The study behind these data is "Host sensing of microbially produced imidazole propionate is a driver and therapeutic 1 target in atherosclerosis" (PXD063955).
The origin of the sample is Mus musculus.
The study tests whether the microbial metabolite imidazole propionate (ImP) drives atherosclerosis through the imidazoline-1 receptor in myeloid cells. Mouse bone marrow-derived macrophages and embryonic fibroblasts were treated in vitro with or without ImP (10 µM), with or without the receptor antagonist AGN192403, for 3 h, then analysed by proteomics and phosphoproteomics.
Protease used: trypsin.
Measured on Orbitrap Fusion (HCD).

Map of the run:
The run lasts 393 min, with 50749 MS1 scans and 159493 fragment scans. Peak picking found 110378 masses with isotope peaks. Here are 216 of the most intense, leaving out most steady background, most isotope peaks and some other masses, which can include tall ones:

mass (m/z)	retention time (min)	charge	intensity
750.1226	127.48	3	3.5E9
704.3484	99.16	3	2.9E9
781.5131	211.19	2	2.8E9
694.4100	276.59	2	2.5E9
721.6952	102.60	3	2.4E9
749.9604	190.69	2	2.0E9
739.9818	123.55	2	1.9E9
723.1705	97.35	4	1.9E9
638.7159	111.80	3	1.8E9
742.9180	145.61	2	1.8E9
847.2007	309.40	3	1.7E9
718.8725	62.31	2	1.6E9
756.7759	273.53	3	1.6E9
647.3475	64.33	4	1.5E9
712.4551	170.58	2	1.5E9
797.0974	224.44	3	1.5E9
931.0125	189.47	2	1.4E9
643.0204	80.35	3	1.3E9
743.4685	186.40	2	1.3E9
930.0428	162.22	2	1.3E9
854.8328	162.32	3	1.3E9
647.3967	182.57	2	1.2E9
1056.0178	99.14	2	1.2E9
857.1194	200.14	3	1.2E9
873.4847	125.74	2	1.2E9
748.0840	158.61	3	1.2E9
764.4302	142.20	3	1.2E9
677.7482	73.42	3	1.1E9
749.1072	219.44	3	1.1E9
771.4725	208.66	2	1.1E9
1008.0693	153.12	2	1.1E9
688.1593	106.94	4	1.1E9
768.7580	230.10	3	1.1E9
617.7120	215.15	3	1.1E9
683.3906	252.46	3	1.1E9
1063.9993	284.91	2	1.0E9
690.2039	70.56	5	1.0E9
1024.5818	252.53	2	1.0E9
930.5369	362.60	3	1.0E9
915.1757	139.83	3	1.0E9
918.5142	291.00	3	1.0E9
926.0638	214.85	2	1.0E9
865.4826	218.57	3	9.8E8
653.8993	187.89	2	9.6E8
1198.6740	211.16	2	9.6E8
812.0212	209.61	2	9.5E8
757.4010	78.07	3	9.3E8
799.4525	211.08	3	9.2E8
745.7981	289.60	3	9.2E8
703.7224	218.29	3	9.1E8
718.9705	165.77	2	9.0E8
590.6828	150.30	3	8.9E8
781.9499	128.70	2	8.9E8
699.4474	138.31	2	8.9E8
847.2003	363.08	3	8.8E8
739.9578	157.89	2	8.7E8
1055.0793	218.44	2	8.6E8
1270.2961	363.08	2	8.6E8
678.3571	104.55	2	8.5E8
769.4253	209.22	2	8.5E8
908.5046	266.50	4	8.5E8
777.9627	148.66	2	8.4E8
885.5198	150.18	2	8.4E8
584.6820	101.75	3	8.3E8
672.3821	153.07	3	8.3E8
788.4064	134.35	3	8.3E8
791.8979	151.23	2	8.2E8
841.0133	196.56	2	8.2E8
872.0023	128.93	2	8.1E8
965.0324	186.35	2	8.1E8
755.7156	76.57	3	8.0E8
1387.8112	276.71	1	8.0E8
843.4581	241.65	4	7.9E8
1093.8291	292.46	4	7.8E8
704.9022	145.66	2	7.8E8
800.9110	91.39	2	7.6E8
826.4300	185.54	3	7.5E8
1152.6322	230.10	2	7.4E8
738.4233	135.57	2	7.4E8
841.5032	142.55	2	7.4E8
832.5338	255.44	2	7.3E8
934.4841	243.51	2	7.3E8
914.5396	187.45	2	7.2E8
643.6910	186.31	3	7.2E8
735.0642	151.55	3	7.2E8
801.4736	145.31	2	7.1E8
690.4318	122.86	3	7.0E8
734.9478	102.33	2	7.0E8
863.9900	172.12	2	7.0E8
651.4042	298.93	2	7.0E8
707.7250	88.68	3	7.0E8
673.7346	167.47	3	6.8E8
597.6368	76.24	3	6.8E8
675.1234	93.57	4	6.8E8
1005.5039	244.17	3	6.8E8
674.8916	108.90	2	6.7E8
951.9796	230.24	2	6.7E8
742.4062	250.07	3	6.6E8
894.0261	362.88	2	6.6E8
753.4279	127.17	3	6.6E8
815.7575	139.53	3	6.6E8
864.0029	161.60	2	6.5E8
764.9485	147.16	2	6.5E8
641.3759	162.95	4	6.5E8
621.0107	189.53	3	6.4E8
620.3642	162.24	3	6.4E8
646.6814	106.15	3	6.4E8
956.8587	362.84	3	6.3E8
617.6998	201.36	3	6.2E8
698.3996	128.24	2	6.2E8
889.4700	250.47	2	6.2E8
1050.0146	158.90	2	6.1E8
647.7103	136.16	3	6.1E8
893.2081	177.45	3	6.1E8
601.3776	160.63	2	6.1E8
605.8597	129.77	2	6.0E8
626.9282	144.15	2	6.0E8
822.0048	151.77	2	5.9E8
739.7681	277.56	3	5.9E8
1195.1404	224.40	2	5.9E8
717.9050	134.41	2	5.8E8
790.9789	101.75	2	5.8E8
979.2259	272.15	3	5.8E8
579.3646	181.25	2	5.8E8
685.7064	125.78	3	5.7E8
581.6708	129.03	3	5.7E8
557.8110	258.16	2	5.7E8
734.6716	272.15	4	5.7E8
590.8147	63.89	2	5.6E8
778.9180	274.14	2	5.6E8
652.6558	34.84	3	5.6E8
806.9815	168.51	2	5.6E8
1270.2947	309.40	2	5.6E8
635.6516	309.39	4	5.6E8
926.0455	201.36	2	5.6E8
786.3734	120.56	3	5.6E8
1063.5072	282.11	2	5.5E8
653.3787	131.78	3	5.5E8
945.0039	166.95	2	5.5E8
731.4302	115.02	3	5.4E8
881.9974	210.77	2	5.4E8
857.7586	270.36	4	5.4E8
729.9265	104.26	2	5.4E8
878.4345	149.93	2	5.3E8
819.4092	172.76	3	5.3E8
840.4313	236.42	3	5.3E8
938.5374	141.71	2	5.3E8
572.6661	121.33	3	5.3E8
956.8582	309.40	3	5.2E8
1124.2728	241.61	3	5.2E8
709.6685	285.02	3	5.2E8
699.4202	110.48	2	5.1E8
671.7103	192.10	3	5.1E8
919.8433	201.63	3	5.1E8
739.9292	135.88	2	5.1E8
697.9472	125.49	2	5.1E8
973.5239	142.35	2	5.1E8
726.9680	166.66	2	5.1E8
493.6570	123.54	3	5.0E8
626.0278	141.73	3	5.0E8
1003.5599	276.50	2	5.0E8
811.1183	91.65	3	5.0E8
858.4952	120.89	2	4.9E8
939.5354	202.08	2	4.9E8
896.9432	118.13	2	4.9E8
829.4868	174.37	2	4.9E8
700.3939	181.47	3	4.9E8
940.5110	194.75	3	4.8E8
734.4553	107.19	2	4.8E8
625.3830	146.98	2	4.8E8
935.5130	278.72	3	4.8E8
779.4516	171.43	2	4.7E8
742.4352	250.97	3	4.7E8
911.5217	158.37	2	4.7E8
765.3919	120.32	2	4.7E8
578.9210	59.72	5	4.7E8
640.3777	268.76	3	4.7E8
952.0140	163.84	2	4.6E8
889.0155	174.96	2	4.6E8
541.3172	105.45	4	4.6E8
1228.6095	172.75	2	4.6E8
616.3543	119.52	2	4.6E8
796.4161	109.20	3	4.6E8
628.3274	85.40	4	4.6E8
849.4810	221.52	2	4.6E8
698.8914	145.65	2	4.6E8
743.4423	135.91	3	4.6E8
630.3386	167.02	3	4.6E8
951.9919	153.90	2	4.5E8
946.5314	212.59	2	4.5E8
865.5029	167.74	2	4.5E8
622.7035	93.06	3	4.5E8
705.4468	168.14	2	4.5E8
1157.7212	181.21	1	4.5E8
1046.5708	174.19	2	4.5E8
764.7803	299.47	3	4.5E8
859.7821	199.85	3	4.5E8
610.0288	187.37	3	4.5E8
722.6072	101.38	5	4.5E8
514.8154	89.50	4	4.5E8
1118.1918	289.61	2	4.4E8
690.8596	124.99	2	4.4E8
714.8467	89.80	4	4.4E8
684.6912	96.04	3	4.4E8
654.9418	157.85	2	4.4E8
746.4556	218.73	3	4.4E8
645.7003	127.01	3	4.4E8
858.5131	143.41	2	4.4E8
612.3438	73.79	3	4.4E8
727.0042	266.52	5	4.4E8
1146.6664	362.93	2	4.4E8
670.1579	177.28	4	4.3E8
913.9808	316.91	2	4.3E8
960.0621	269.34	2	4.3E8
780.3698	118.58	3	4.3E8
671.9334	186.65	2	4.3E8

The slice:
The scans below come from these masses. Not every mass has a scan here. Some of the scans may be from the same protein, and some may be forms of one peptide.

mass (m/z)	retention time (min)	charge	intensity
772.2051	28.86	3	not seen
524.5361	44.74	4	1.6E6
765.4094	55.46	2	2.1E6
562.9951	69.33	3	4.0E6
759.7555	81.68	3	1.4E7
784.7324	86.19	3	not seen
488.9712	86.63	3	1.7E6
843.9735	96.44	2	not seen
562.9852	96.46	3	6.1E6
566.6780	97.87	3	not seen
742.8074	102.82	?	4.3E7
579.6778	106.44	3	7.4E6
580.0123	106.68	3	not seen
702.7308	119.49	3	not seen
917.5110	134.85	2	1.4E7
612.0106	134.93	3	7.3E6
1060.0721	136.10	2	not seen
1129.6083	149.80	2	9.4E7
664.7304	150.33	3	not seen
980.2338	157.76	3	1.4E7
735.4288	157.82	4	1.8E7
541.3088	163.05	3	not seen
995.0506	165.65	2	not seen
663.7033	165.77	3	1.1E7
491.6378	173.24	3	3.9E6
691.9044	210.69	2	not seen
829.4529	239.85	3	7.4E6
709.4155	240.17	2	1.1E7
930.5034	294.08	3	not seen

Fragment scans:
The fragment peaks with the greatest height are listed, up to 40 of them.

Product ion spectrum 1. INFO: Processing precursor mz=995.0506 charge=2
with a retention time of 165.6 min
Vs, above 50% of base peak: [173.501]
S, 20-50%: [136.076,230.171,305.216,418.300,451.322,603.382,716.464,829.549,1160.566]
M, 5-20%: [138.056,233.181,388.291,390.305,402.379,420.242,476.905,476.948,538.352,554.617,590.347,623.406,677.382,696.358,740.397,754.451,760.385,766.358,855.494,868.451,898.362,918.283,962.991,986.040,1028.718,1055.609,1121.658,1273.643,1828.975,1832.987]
Peak assignments: y1 at 451.322, b1 at 418.300, b4 at 716.464, b3 at 603.382, y6 at 1160.566, b5 at 829.549, intact tag at 305.216, imm. Y at 136.076, y3 at 740.397, a1 at 390.305, y7 at 1273.643, y4 at 868.451, b7 at 1121.658
Peptide call: (tmtpro)-LGQLIYEQC(cam)EK(tmtpro)
Reliability: high
From: Mixed lineage kinase domain-like protein (Mlkl, Q9D2Y4)

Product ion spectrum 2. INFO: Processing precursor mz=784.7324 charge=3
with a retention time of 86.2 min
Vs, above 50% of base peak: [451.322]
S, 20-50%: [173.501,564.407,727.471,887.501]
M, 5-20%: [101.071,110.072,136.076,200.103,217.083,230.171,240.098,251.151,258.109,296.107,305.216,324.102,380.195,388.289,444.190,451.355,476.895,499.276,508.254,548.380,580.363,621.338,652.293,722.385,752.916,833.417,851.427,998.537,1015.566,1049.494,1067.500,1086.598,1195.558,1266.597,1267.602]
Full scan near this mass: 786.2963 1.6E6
Peak assignments: y1 at 451.322, y2 at 564.407, y3 at 727.471, y4 at 887.501, b7 at 851.427, b2 at 251.151, b5 at 621.338, imm. Y at 136.076, imm. Q at 101.071, intact tag at 305.216, b4 at 508.254, internal-QA at 200.103, b3 at 380.195, b10 at 1195.558, y5 at 1015.566, imm. H at 110.072, y6 at 1086.598, internal-C(cam)Y-CO at 296.107, b7-H2O at 833.417, b9-H2O at 1049.494, internal-EQ at 258.109, b9 at 1067.500, b11 13C at 1267.602, y5-NH3 at 998.537, b11 at 1266.597, internal-ES at 217.083, internal-C(cam)Y at 324.102, internal-EQ-H2O at 240.098, b6 at 722.385
Peptide call: LHEQLTESEQAAQC(cam)YIK(tmtpro)
Reliability: high
From: Cell division cycle protein 23 homolog (Cdc23, Q8BGZ4)

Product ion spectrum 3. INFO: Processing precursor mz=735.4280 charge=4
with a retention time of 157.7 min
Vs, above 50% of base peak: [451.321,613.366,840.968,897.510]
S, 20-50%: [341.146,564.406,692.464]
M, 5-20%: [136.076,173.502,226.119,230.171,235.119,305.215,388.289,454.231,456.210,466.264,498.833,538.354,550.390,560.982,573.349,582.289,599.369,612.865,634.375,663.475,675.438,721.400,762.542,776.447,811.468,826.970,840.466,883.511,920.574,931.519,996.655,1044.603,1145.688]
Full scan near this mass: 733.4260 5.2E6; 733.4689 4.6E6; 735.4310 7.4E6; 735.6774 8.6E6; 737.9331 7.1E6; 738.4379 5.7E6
Peak assignments: b5²⁺ at 613.366, y1 at 451.321, b9²⁺ at 840.968, b10²⁺ at 897.510, y2 at 564.406, internal-PQD at 341.146, y3 at 692.464, internal-PTQE at 456.210, internal-PQ at 226.119, b8²⁺ at 776.447, internal-PQDLQ at 582.289, internal-IPQD at 454.231, intact tag at 305.215, y7 at 1145.688, y3-NH3 at 675.438, y7²⁺ at 573.349, y5 at 920.574
Peptide call: (tmtpro)-QC(cam)SLK(tmtpro)PTQEIPQDLQIK(tmtpro)
Reliability: high
From: Mixed lineage kinase domain-like protein (Mlkl, Q9D2Y4)

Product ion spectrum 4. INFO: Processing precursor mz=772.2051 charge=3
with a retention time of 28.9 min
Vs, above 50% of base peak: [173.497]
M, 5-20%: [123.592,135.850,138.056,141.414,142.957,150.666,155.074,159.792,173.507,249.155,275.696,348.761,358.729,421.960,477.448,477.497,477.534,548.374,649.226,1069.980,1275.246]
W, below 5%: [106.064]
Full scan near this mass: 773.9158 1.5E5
Peak assignments: -
Peptide call: no peptide assigned

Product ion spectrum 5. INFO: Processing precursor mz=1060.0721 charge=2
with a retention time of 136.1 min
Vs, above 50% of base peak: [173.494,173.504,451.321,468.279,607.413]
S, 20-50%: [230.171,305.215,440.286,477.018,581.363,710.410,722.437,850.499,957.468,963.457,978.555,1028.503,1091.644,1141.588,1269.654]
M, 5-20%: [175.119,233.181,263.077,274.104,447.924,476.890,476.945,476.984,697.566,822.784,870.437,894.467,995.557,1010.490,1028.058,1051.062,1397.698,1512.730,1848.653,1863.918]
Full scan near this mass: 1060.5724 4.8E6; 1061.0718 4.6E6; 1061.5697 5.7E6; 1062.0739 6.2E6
Peak assignments: y1 at 451.321, y3 at 607.413, b1 at 468.279, b7 at 1141.588, b6 at 1028.503, b3 at 710.410, y6 at 978.555, y4 at 722.437, intact tag at 305.215, y5 at 850.499, b5 at 957.468, b8 at 1269.654, y7 at 1091.644, b2 at 581.363, a1 at 440.286, b10 at 1512.730, b4 at 870.437, b9 at 1397.698, parent-H2O²⁺ at 1051.062, b6-H2O at 1010.490
Peptide call: (tmtpro)-YLEC(cam)SALQQDGVK(tmtpro)
Reliability: high
From: Rho-related GTP-binding protein RhoG (Rhog, P84096)

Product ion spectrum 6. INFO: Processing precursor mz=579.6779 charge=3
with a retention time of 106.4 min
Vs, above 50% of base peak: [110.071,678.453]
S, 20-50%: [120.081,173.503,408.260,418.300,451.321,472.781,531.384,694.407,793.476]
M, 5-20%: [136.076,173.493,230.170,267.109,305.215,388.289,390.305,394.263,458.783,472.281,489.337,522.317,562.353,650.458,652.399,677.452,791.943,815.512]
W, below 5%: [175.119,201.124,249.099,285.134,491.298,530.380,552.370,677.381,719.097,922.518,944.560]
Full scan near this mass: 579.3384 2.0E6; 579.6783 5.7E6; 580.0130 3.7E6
Peak assignments: b3 at 678.453, imm. H at 110.071, b2 at 531.384, b5²⁺ at 472.781, b4²⁺ at 408.260, y3 at 694.407, y1 at 451.321, y4 at 793.476, b1 at 418.300, imm. F at 120.081, intact tag at 305.215, a3 at 650.458, internal-HE at 267.109, a1 at 390.305, y2-H2O at 562.353, b4 at 815.512, b6²⁺ at 522.317, y3-NH3 at 677.381, internal-FH at 285.134, y5 at 922.518, internal-HE-H2O at 249.099, b5 at 944.560
Peptide call: (tmtpro)-ILFHEVNEK(tmtpro)
Reliability: high
From: Mixed lineage kinase domain-like protein (Mlkl, Q9D2Y4)

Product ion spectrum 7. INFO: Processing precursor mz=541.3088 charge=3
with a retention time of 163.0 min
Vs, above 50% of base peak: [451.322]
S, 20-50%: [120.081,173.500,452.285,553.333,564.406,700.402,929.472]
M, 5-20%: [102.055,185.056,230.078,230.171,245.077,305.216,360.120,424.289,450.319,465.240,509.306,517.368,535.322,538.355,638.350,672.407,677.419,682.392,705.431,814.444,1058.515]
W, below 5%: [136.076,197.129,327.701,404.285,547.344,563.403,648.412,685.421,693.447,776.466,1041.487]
Peak assignments: y1 at 451.322, imm. F at 120.081, b2 at 553.333, y2 at 564.406, b1 at 452.285, b3 at 700.402, b5 at 929.472, b2-H2O at 535.322, intact tag at 305.216, b6 at 1058.515, a1 at 424.289, a3 at 672.407, imm. E at 102.055, b4 at 814.444, internal-DE at 245.077, internal-ND at 230.078, b3-H2O at 682.392, y3 at 693.447, b6-NH3 at 1041.487
Peptide call: (tmtpro)-FTFNDEIK(tmtpro)
Reliability: high
From: Mixed lineage kinase domain-like protein (Mlkl, Q9D2Y4)

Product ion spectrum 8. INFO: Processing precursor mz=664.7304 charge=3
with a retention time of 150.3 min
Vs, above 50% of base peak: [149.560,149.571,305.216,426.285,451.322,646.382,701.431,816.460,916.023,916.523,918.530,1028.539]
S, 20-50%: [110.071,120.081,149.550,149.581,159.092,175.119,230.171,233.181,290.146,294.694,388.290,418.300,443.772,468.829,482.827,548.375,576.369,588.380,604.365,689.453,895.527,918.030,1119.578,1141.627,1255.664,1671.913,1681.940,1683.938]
Peak assignments: y10 at 1028.539, y7 at 701.431, y8 at 816.460, intact tag at 305.216, b2²⁺ at 426.285, b6²⁺ at 646.382, b3²⁺ at 482.827, y1 at 175.119, y12 at 1255.664, y11 at 1141.627
Peptide call: (tmtpro)-K(tmtpro)NLPDDITAALGR
Reliability: high
From: Mixed lineage kinase domain-like protein (Mlkl, Q9D2Y4)

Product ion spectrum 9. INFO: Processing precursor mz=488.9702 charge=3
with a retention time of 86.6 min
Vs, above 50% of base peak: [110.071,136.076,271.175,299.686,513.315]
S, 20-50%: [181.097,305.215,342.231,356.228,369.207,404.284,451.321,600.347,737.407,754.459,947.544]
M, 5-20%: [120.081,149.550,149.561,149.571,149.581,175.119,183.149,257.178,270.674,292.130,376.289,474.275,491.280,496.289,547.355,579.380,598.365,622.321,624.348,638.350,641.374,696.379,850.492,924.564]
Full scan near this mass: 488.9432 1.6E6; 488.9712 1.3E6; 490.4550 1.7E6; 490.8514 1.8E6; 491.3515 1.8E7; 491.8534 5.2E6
Peak assignments: b3²⁺ at 299.686, y4 at 513.315, b2²⁺ at 271.175, imm. H at 110.071, b1 at 404.284, b4²⁺ at 356.228, y6 at 754.459, intact tag at 305.215, y1 at 175.119, b3 at 598.365, y8 at 924.564, y5-NH3 at 624.348, y5 at 641.374, y4-NH3 at 496.289, a1 at 376.289
Peptide call: (tmtpro)-VHGLLQPLQR
Reliability: high
From: Mixed lineage kinase domain-like protein (Mlkl, Q9D2Y4)

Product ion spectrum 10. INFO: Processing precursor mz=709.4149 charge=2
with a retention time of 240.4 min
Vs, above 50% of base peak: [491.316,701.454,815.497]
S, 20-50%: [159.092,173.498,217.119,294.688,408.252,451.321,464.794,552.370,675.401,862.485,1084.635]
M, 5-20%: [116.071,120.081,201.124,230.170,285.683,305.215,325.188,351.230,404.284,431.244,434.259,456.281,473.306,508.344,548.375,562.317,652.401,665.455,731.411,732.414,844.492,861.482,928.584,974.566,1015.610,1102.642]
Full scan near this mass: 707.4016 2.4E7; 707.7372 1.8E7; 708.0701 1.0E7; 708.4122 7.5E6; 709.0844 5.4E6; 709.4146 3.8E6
Peak assignments: b5 at 815.497, b4 at 701.454, b2 at 491.316, b8-H2O at 1084.635, y2 at 217.119, internal-PLN at 325.188, b1 at 404.284, y1 at 116.071, b6 at 928.584, b2-H2O at 473.306, intact tag at 305.215, b8 at 1102.642, b7 at 1015.610
Peptide call: (tmtpro)-VSPLNLSSVTP
Reliability: high
From: Cell division cycle protein 23 homolog (Cdc23, Q8BGZ4)

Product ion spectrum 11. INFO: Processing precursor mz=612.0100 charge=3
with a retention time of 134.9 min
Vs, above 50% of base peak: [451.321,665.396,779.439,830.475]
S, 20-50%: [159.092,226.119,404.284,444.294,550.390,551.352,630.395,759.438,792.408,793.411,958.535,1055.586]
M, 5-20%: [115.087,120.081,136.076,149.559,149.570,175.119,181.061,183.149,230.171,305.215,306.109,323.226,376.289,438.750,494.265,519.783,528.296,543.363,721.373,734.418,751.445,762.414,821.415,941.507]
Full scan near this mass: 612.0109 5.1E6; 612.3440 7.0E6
Peak assignments: y8 at 830.475, b4 at 779.439, b3 at 665.396, b1 at 404.284, y7 at 759.438, y6 at 630.395, internal-PQ at 226.119, y9 at 958.535, y4 at 444.294, y10 at 1055.586, b2 at 551.352, y1 at 175.119, y9-NH3 at 941.507, imm. F at 120.081, b4-NH3 at 762.414, intact tag at 305.215, a4 at 751.445, y10-NH3²⁺ at 519.783, a1 at 376.289, y10²⁺ at 528.296, y5 at 543.363
Peptide call: (tmtpro)-VFNNPQAESVGIVR
Reliability: high
From: Mixed lineage kinase domain-like protein (Mlkl, Q9D2Y4)

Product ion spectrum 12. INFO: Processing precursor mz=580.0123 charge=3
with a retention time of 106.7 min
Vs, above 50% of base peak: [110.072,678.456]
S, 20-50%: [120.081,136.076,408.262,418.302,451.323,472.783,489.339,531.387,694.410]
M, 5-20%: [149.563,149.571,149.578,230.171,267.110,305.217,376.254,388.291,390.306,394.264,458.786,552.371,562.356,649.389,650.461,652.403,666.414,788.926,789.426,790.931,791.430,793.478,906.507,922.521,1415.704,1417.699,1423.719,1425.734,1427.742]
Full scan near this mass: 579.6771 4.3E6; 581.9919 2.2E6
Peak assignments: b3 at 678.456, imm. H at 110.072, b2 at 531.387, y1 at 451.323, b5²⁺ at 472.783, b4²⁺ at 408.262, imm. F at 120.081, y3 at 694.410, b1 at 418.302, intact tag at 305.217, y4 at 793.478, a3 at 650.461, y5 at 922.521, internal-HE at 267.110, a1 at 390.306, y2-H2O at 562.356
Peptide call: (tmtpro)-ILFHEVNEK(tmtpro) with an M+1 precursor
Reliability: high
From: Mixed lineage kinase domain-like protein (Mlkl, Q9D2Y4)

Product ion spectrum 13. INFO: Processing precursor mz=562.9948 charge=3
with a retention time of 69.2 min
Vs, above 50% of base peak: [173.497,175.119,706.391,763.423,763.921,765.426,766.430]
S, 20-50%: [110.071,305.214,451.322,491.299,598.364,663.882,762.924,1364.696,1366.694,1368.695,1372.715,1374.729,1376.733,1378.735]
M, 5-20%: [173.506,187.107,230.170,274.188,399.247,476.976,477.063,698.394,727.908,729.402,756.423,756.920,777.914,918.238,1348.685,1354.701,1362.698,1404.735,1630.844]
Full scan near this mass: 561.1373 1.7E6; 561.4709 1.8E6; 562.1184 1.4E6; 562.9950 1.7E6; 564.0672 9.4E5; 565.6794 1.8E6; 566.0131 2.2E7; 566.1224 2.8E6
Peak assignments: y6 at 706.391, y1 at 175.119, b5²⁺ at 598.364, b3²⁺ at 491.299, b6²⁺ at 663.882, intact tag at 305.214, b7-H2O²⁺ at 698.394, y2 at 274.188
Peptide call: (tmtpro)-EK(tmtpro)DLTMSVR
Reliability: high
From: Mixed lineage kinase domain-like protein (Mlkl, Q9D2Y4)

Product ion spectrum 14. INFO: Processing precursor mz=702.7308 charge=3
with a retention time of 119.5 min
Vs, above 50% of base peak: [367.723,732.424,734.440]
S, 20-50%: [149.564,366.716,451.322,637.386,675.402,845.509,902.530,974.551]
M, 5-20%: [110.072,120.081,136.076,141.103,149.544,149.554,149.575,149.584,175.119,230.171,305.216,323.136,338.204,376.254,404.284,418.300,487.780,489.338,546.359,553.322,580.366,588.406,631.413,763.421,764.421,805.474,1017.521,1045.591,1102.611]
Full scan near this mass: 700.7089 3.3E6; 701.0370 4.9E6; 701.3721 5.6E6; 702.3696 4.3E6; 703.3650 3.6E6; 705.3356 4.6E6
Peak assignments: y4 at 734.440, y4²⁺ at 367.723, b4 at 732.424, y1 at 451.322, b5 at 845.509, y3 at 637.386, y6 at 902.530, b6 at 974.551, b3 at 675.402, b1 at 418.300, intact tag at 305.216, b2 at 546.359, b8 at 1102.611, y2 at 580.366, y5 at 805.474, b7 at 1045.591
Peptide call: (tmtpro)-LQEGLEAGTPAPGEK(tmtpro) with an M+1 precursor
Reliability: high
From: Mediator of RNA polymerase II transcription subunit 24 (Med24, Q99K74)

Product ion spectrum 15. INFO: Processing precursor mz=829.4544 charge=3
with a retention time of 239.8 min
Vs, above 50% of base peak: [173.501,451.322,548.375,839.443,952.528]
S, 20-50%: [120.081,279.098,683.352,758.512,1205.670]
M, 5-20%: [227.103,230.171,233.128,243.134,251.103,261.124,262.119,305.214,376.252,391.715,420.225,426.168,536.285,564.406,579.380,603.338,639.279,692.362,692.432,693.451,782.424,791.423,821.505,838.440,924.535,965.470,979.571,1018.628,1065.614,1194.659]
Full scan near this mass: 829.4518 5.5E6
Peak assignments: b5 at 839.443, y1 at 451.322, b6 at 952.528, b3 at 683.352, y8 at 1205.670, imm. F at 120.081, b4 at 782.424, y2 at 564.406, y8²⁺ at 603.338, a6 at 924.535, y6 at 979.571, y3 at 693.451, b8 at 1194.659, b1 at 376.252, internal-PE at 227.103, b7 at 1065.614, internal-IE at 243.134, intact tag at 305.214, y4 at 821.505, b2 at 536.285
Peptide call: (tmtpro)-AC(cam)FVGLIESPEGTQELK(tmtpro)
Reliability: high
From: Mediator of RNA polymerase II transcription subunit 24 (Med24, Q99K74)

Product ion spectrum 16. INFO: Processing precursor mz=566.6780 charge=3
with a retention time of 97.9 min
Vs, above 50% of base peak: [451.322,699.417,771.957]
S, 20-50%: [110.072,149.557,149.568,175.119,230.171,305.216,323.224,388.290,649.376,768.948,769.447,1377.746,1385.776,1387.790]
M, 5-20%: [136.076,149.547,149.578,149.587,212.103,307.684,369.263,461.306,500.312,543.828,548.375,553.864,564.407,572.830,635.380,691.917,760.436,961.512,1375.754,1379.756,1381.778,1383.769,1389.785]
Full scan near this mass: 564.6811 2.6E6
Peak assignments: y6 at 699.417, y1 at 175.119, b6²⁺ at 649.376, intact tag at 305.216, b3²⁺ at 500.312, b4²⁺ at 543.828, y8 at 961.512, b1²⁺ at 369.263
Peptide call: (tmtpro)-K(tmtpro)FDSPNILR
Reliability: high
From: Mixed lineage kinase domain-like protein (Mlkl, Q9D2Y4)

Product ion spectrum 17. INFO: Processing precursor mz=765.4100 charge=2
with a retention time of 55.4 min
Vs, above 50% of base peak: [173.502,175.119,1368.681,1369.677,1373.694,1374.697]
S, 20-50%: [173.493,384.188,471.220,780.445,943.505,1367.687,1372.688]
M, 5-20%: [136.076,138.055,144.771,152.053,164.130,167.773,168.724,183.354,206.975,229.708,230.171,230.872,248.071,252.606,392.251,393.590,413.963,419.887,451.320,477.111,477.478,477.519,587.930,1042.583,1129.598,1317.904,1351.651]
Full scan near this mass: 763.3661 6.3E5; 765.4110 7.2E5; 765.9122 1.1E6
Peak assignments: y1 at 175.119, b5 at 780.445, b6 at 943.505, y4-NH3 at 471.220, y3-NH3 at 384.188, imm. Y at 136.076, b8 at 1129.598, b7 at 1042.583, b1 at 392.251
Peptide call: (tmtpro)-SSSTIYVSPER
Reliability: high
From: Mixed lineage kinase domain-like protein (Mlkl, Q9D2Y4)

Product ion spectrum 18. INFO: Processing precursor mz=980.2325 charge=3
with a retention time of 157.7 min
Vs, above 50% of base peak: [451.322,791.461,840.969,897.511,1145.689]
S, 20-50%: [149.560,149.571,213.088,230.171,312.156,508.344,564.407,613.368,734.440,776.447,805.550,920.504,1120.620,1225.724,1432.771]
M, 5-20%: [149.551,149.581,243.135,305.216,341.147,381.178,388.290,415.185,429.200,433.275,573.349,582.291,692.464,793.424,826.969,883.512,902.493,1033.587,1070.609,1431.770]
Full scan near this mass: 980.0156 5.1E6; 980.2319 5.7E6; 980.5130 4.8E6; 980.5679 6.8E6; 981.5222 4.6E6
Same neutral mass as scan 3, in a different charge state and at about the same time. Recurring here: that scan's b8²⁺, b9²⁺, b10²⁺, y1, y2, y3, y7 and y7²⁺.
Peak assignments: b9²⁺ at 840.969, y7 at 1145.689, y1 at 451.322, b10²⁺ at 897.511, b5²⁺ at 613.368, y2 at 564.407, y4 at 805.550, b5 at 1225.724, b8²⁺ at 776.447, intact tag at 305.216, internal-PQD at 341.147, b4 at 793.424, internal-EI at 243.135, b1 at 433.275, internal-PQDLQ at 582.291, y7²⁺ at 573.349, y3 at 692.464
Peptide call: (tmtpro)-QC(cam)SLK(tmtpro)PTQEIPQDLQIK(tmtpro)
Reliability: high
From: Mixed lineage kinase domain-like protein (Mlkl, Q9D2Y4)

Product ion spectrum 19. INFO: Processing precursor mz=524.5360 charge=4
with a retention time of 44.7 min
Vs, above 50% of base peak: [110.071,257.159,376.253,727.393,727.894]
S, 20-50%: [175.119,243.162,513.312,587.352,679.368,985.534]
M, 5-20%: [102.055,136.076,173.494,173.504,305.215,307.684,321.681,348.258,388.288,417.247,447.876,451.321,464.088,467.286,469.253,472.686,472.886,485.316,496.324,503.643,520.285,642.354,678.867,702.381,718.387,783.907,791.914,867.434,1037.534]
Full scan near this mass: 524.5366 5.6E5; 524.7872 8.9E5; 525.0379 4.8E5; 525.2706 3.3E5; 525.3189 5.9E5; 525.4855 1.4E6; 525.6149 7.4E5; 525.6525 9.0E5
Peak assignments: b1 at 376.253, y13²⁺ 13C at 727.894, y13²⁺ at 727.393, imm. H at 110.071, b2²⁺ at 257.159, y5 at 587.352, b2 at 513.312, y12²⁺ 13C at 679.368, y1 at 175.119, y9 at 985.534, y12²⁺ at 678.867, b3²⁺ at 321.681, imm. E at 102.055, intact tag at 305.215, a2 at 485.316, a1 at 348.258, y6 at 702.381, y13-H2O²⁺ at 718.387, y3 at 417.247, b3 at 642.354, y14²⁺ at 791.914, parent-NH3⁴⁺ at 520.285, internal-PSQR at 469.253
Peptide call: (tmtpro)-AHEPSQRPSVDGILER
Reliability: high
From: a variant or close relative of Mixed lineage kinase domain-like protein (Mlkl, Q9D2Y4)

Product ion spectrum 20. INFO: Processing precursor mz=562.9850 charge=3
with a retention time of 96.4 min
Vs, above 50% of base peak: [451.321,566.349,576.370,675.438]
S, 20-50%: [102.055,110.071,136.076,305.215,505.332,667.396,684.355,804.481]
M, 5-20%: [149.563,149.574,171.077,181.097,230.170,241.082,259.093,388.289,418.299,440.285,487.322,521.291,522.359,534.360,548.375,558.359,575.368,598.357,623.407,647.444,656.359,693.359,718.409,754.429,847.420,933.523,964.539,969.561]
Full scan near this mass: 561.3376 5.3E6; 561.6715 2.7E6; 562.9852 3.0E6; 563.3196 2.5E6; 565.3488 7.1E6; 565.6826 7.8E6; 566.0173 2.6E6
Peak assignments: b3 at 576.370, y1 at 451.321, b4 at 675.438, y2 at 566.349, b5 at 804.481, imm. E at 102.055, b2 at 505.332, y3 at 667.396, intact tag at 305.215, a4 at 647.444, b1 at 418.299, y4 at 754.429, a3 at 548.375, b6 at 933.523, internal-EE-H2O at 241.082, internal-EE at 259.093, b2-H2O at 487.322, b3-H2O at 558.359
Peptide call: (tmtpro)-LSAVEESTDK(tmtpro)
Reliability: high
From: Mixed lineage kinase domain-like protein (Mlkl, Q9D2Y4)

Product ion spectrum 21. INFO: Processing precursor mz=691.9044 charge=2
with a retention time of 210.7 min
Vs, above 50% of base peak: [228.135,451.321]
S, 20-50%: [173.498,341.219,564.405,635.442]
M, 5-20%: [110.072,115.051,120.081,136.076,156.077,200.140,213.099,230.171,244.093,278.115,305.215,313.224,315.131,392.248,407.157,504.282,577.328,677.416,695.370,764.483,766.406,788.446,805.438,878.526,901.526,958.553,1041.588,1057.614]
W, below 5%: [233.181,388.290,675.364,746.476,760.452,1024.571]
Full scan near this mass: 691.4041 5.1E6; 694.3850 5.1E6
Peak assignments: y1 at 156.077, b5 at 788.446, b7 at 958.553, y2 at 213.099, intact tag at 305.215, imm. H at 110.072, b1 at 392.248, b6 at 901.526, b8 at 1057.614, b4 at 675.364, a5 at 760.452
Peptide call: (tmtpro)-SPEGLLGVLGH
Reliability: fairly high
From: Mediator of RNA polymerase II transcription subunit 24 (Med24, Q99K74)

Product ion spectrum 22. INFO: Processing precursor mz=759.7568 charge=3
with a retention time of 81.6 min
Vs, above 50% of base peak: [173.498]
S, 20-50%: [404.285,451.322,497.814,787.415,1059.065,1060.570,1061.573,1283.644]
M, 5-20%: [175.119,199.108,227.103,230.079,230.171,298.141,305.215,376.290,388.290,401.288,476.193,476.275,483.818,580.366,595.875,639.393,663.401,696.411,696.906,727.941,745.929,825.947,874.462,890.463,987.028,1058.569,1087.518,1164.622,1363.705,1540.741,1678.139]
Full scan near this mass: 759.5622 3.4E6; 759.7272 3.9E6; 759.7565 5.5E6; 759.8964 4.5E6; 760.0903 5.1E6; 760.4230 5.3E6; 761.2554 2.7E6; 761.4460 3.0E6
Peak assignments: y11 at 1283.644, y6 at 787.415, b3²⁺ at 497.814, intact tag at 305.215, y1 at 175.119, y9 at 1087.518, b8²⁺ at 745.929, b5²⁺ at 595.875, b12-NH3²⁺ at 987.028, b9²⁺ at 825.947, y13 at 1540.741, b10²⁺ at 874.462, y3 at 401.288
Peptide call: (tmtpro)-K(tmtpro)QEPVGQDC(cam)PELLR
Reliability: high
From: Mixed lineage kinase domain-like protein (Mlkl, Q9D2Y4)

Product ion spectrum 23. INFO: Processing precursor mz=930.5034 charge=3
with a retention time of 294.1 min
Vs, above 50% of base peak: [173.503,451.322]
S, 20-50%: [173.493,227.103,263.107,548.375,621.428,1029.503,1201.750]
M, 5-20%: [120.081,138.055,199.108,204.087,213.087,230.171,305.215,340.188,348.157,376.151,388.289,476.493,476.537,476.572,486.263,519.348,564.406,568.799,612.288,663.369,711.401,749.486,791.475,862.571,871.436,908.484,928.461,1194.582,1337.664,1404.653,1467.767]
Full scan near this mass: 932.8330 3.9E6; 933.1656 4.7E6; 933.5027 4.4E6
Peak assignments: y1 at 451.322, b7 at 1029.503, y3 at 621.428, y8 at 1201.750, b4 at 711.401, b5 at 871.436, y2 at 564.406, internal-PDY at 376.151, intact tag at 305.215, b10 at 1404.653, internal-PEI at 340.188, imm. F at 120.081, y4 at 749.486, b6 at 928.461, y5 at 862.571
Peptide call: (tmtpro)-ASTFC(cam)GTPDYIAPEILQGLK(tmtpro)
Reliability: high
From: Protein kinase C delta type (Prkcd, P28867)

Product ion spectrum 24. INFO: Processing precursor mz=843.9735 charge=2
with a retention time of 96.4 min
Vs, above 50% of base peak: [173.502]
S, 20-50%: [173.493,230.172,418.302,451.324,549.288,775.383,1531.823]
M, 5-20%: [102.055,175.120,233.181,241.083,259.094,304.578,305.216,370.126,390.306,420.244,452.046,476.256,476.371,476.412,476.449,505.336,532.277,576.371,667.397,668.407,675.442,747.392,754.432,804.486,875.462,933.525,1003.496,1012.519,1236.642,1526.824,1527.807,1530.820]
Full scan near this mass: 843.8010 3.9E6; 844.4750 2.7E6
Same neutral mass as scan 20, at another charge and at about the same time. Shared peaks include scan 20's b2, b3, b4, b5, b6, y1, y3 and y4.
Peak assignments: y1 at 451.324, b1 at 418.302, intact tag at 305.216, b4 at 675.442, imm. E at 102.055, b3 at 576.371, b2 at 505.336, y6 at 1012.519, b9 at 1236.642, y4 at 754.432, b6 at 933.525, a1 at 390.306, b5 at 804.486, y3 at 667.397
Peptide call: (tmtpro)-LSAVEESTDK(tmtpro)
Reliability: high
From: Mixed lineage kinase domain-like protein (Mlkl, Q9D2Y4)

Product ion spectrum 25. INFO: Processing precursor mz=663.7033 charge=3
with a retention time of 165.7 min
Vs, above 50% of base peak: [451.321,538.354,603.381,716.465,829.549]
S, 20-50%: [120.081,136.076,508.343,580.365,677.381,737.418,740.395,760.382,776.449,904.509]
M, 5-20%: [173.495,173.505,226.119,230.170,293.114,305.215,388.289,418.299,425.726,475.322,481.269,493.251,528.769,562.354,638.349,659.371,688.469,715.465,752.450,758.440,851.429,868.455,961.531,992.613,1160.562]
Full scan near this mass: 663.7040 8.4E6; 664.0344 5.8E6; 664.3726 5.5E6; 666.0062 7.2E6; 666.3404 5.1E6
Same neutral mass as scan 1, in a different charge state and at about the same time. The peaks in common include scan 1's b1, b3, b4, b5, y1, y3, y4 and y6.
Peak assignments: b4 at 716.465, y1 at 451.321, b3 at 603.381, b5 at 829.549, imm. Y at 136.076, y3 at 740.395, y2 at 580.365, intact tag at 305.215, b1 at 418.299, a4 at 688.469, internal-YE at 293.114, y4 at 868.455, y4-NH3 at 851.429, y4-H2O²⁺ at 425.726, y2-H2O at 562.354, y6 at 1160.562, b2 at 475.322, b6 at 992.613
Peptide call: (tmtpro)-LGQLIYEQC(cam)EK(tmtpro)
Reliability: high
From: Mixed lineage kinase domain-like protein (Mlkl, Q9D2Y4)

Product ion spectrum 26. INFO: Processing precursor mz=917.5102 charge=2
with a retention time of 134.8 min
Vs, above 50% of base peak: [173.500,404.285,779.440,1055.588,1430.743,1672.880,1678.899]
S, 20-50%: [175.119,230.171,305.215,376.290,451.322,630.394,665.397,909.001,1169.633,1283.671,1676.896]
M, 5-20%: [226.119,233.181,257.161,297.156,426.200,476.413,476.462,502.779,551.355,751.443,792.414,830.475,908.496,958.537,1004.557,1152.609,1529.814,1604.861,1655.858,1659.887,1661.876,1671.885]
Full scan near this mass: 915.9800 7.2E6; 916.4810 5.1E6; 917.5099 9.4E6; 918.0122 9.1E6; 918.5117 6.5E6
Same neutral mass as scan 11, at another charge and at about the same time. Shared peaks include that scan's b2, b3, b4, y1, y6, y8, y9 and y10.
Peak assignments: y10 at 1055.588, y13 at 1430.743, b1 at 404.285, b4 at 779.440, parent-NH3²⁺ at 909.001, a1 at 376.290, intact tag at 305.215, y6 at 630.394, y12 at 1283.671, y1 at 175.119, b3 at 665.397, y11 at 1169.633, y8 at 830.475, b2 at 551.355, internal-PQ at 226.119, b6 at 1004.557, a4 at 751.443, y11-NH3 at 1152.609, y9 at 958.537, internal-PQAE at 426.200, y2-NH3 at 257.161, internal-PQA at 297.156
Peptide call: (tmtpro)-VFNNPQAESVGIVR
Reliability: high
From: Mixed lineage kinase domain-like protein (Mlkl, Q9D2Y4)

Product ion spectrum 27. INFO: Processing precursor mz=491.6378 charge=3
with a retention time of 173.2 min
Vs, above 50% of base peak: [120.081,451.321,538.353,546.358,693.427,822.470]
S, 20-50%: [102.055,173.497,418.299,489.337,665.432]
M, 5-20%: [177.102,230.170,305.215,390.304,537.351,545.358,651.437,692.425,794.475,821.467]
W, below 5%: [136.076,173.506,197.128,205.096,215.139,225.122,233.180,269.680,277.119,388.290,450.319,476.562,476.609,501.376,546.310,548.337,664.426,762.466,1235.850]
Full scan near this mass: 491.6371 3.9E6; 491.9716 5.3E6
Peak assignments: b3 at 546.358, y2 at 538.353, imm. F at 120.081, b5 at 822.470, b4 at 693.427, y1 at 451.321, b1 at 418.299, a4 at 665.432, b2 at 489.337, imm. E at 102.055, y3 at 651.437, intact tag at 305.215, a5 at 794.475, a1 at 390.304, internal-GF-CO at 177.102, y4-H2O at 762.466, internal-FE at 277.119, internal-GF at 205.096, y2²⁺ at 269.680
Peptide call: (tmtpro)-LAGFELSK(tmtpro)
Reliability: high
From: Mixed lineage kinase domain-like protein (Mlkl, Q9D2Y4)

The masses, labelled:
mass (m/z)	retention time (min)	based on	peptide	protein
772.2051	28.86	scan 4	unassigned	-
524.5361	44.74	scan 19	(tmtpro)-AHEPSQRPSVDGILER	a variant or close relative of Mlkl
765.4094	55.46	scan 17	(tmtpro)-SSSTIYVSPER	Mlkl
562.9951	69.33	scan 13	(tmtpro)-EK(tmtpro)DLTMSVR	Mlkl
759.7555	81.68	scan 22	(tmtpro)-K(tmtpro)QEPVGQDC(cam)PELLR	Mlkl
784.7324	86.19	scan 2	LHEQLTESEQAAQC(cam)YIK(tmtpro)	Cdc23
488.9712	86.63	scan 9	(tmtpro)-VHGLLQPLQR	Mlkl
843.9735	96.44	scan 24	(tmtpro)-LSAVEESTDK(tmtpro)	Mlkl
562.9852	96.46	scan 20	(tmtpro)-LSAVEESTDK(tmtpro)	Mlkl
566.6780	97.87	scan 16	(tmtpro)-K(tmtpro)FDSPNILR	Mlkl
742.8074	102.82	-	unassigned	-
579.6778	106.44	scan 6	(tmtpro)-ILFHEVNEK(tmtpro)	Mlkl
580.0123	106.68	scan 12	(tmtpro)-ILFHEVNEK(tmtpro) with an M+1 precursor	Mlkl
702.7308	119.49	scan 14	(tmtpro)-LQEGLEAGTPAPGEK(tmtpro) with an M+1 precursor	Med24
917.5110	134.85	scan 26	(tmtpro)-VFNNPQAESVGIVR	Mlkl
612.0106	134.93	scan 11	(tmtpro)-VFNNPQAESVGIVR	Mlkl
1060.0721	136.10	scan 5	(tmtpro)-YLEC(cam)SALQQDGVK(tmtpro)	Rhog
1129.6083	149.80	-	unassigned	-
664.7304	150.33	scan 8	(tmtpro)-K(tmtpro)NLPDDITAALGR	Mlkl
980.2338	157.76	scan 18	(tmtpro)-QC(cam)SLK(tmtpro)PTQEIPQDLQIK(tmtpro)	Mlkl
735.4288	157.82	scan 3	(tmtpro)-QC(cam)SLK(tmtpro)PTQEIPQDLQIK(tmtpro)	Mlkl
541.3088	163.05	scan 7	(tmtpro)-FTFNDEIK(tmtpro)	Mlkl
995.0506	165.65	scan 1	(tmtpro)-LGQLIYEQC(cam)EK(tmtpro)	Mlkl
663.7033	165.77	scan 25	(tmtpro)-LGQLIYEQC(cam)EK(tmtpro)	Mlkl
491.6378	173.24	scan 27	(tmtpro)-LAGFELSK(tmtpro)	Mlkl
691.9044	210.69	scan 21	(tmtpro)-SPEGLLGVLGH	Med24
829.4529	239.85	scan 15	(tmtpro)-AC(cam)FVGLIESPEGTQELK(tmtpro)	Med24
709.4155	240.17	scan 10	(tmtpro)-VSPLNLSSVTP	Cdc23
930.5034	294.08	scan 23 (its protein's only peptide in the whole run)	(tmtpro)-ASTFC(cam)GTPDYIAPEILQGLK(tmtpro)	Prkcd (rests on one peptide)

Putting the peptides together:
- Scans 1, 3, 6, 7, 8, 9, 11, 12, 13, 16, 17, 18, 19, 20, 22, 24, 25, 26 and 27: 14 peptides of Mixed lineage kinase domain-like protein (Mlkl, Q9D2Y4) or of its close relatives.
- Scans 2 and 10: 2 peptides of Cell division cycle protein 23 homolog (Cdc23, Q8BGZ4). These scans cover residues 476-492 and 587-597 of its 597 residues.
- Scans 14, 15 and 21: 3 peptides of Mediator of RNA polymerase II transcription subunit 24 (Med24, Q99K74). These scans cover residues 142-156, 288-304 and 429-439 of its 987 residues.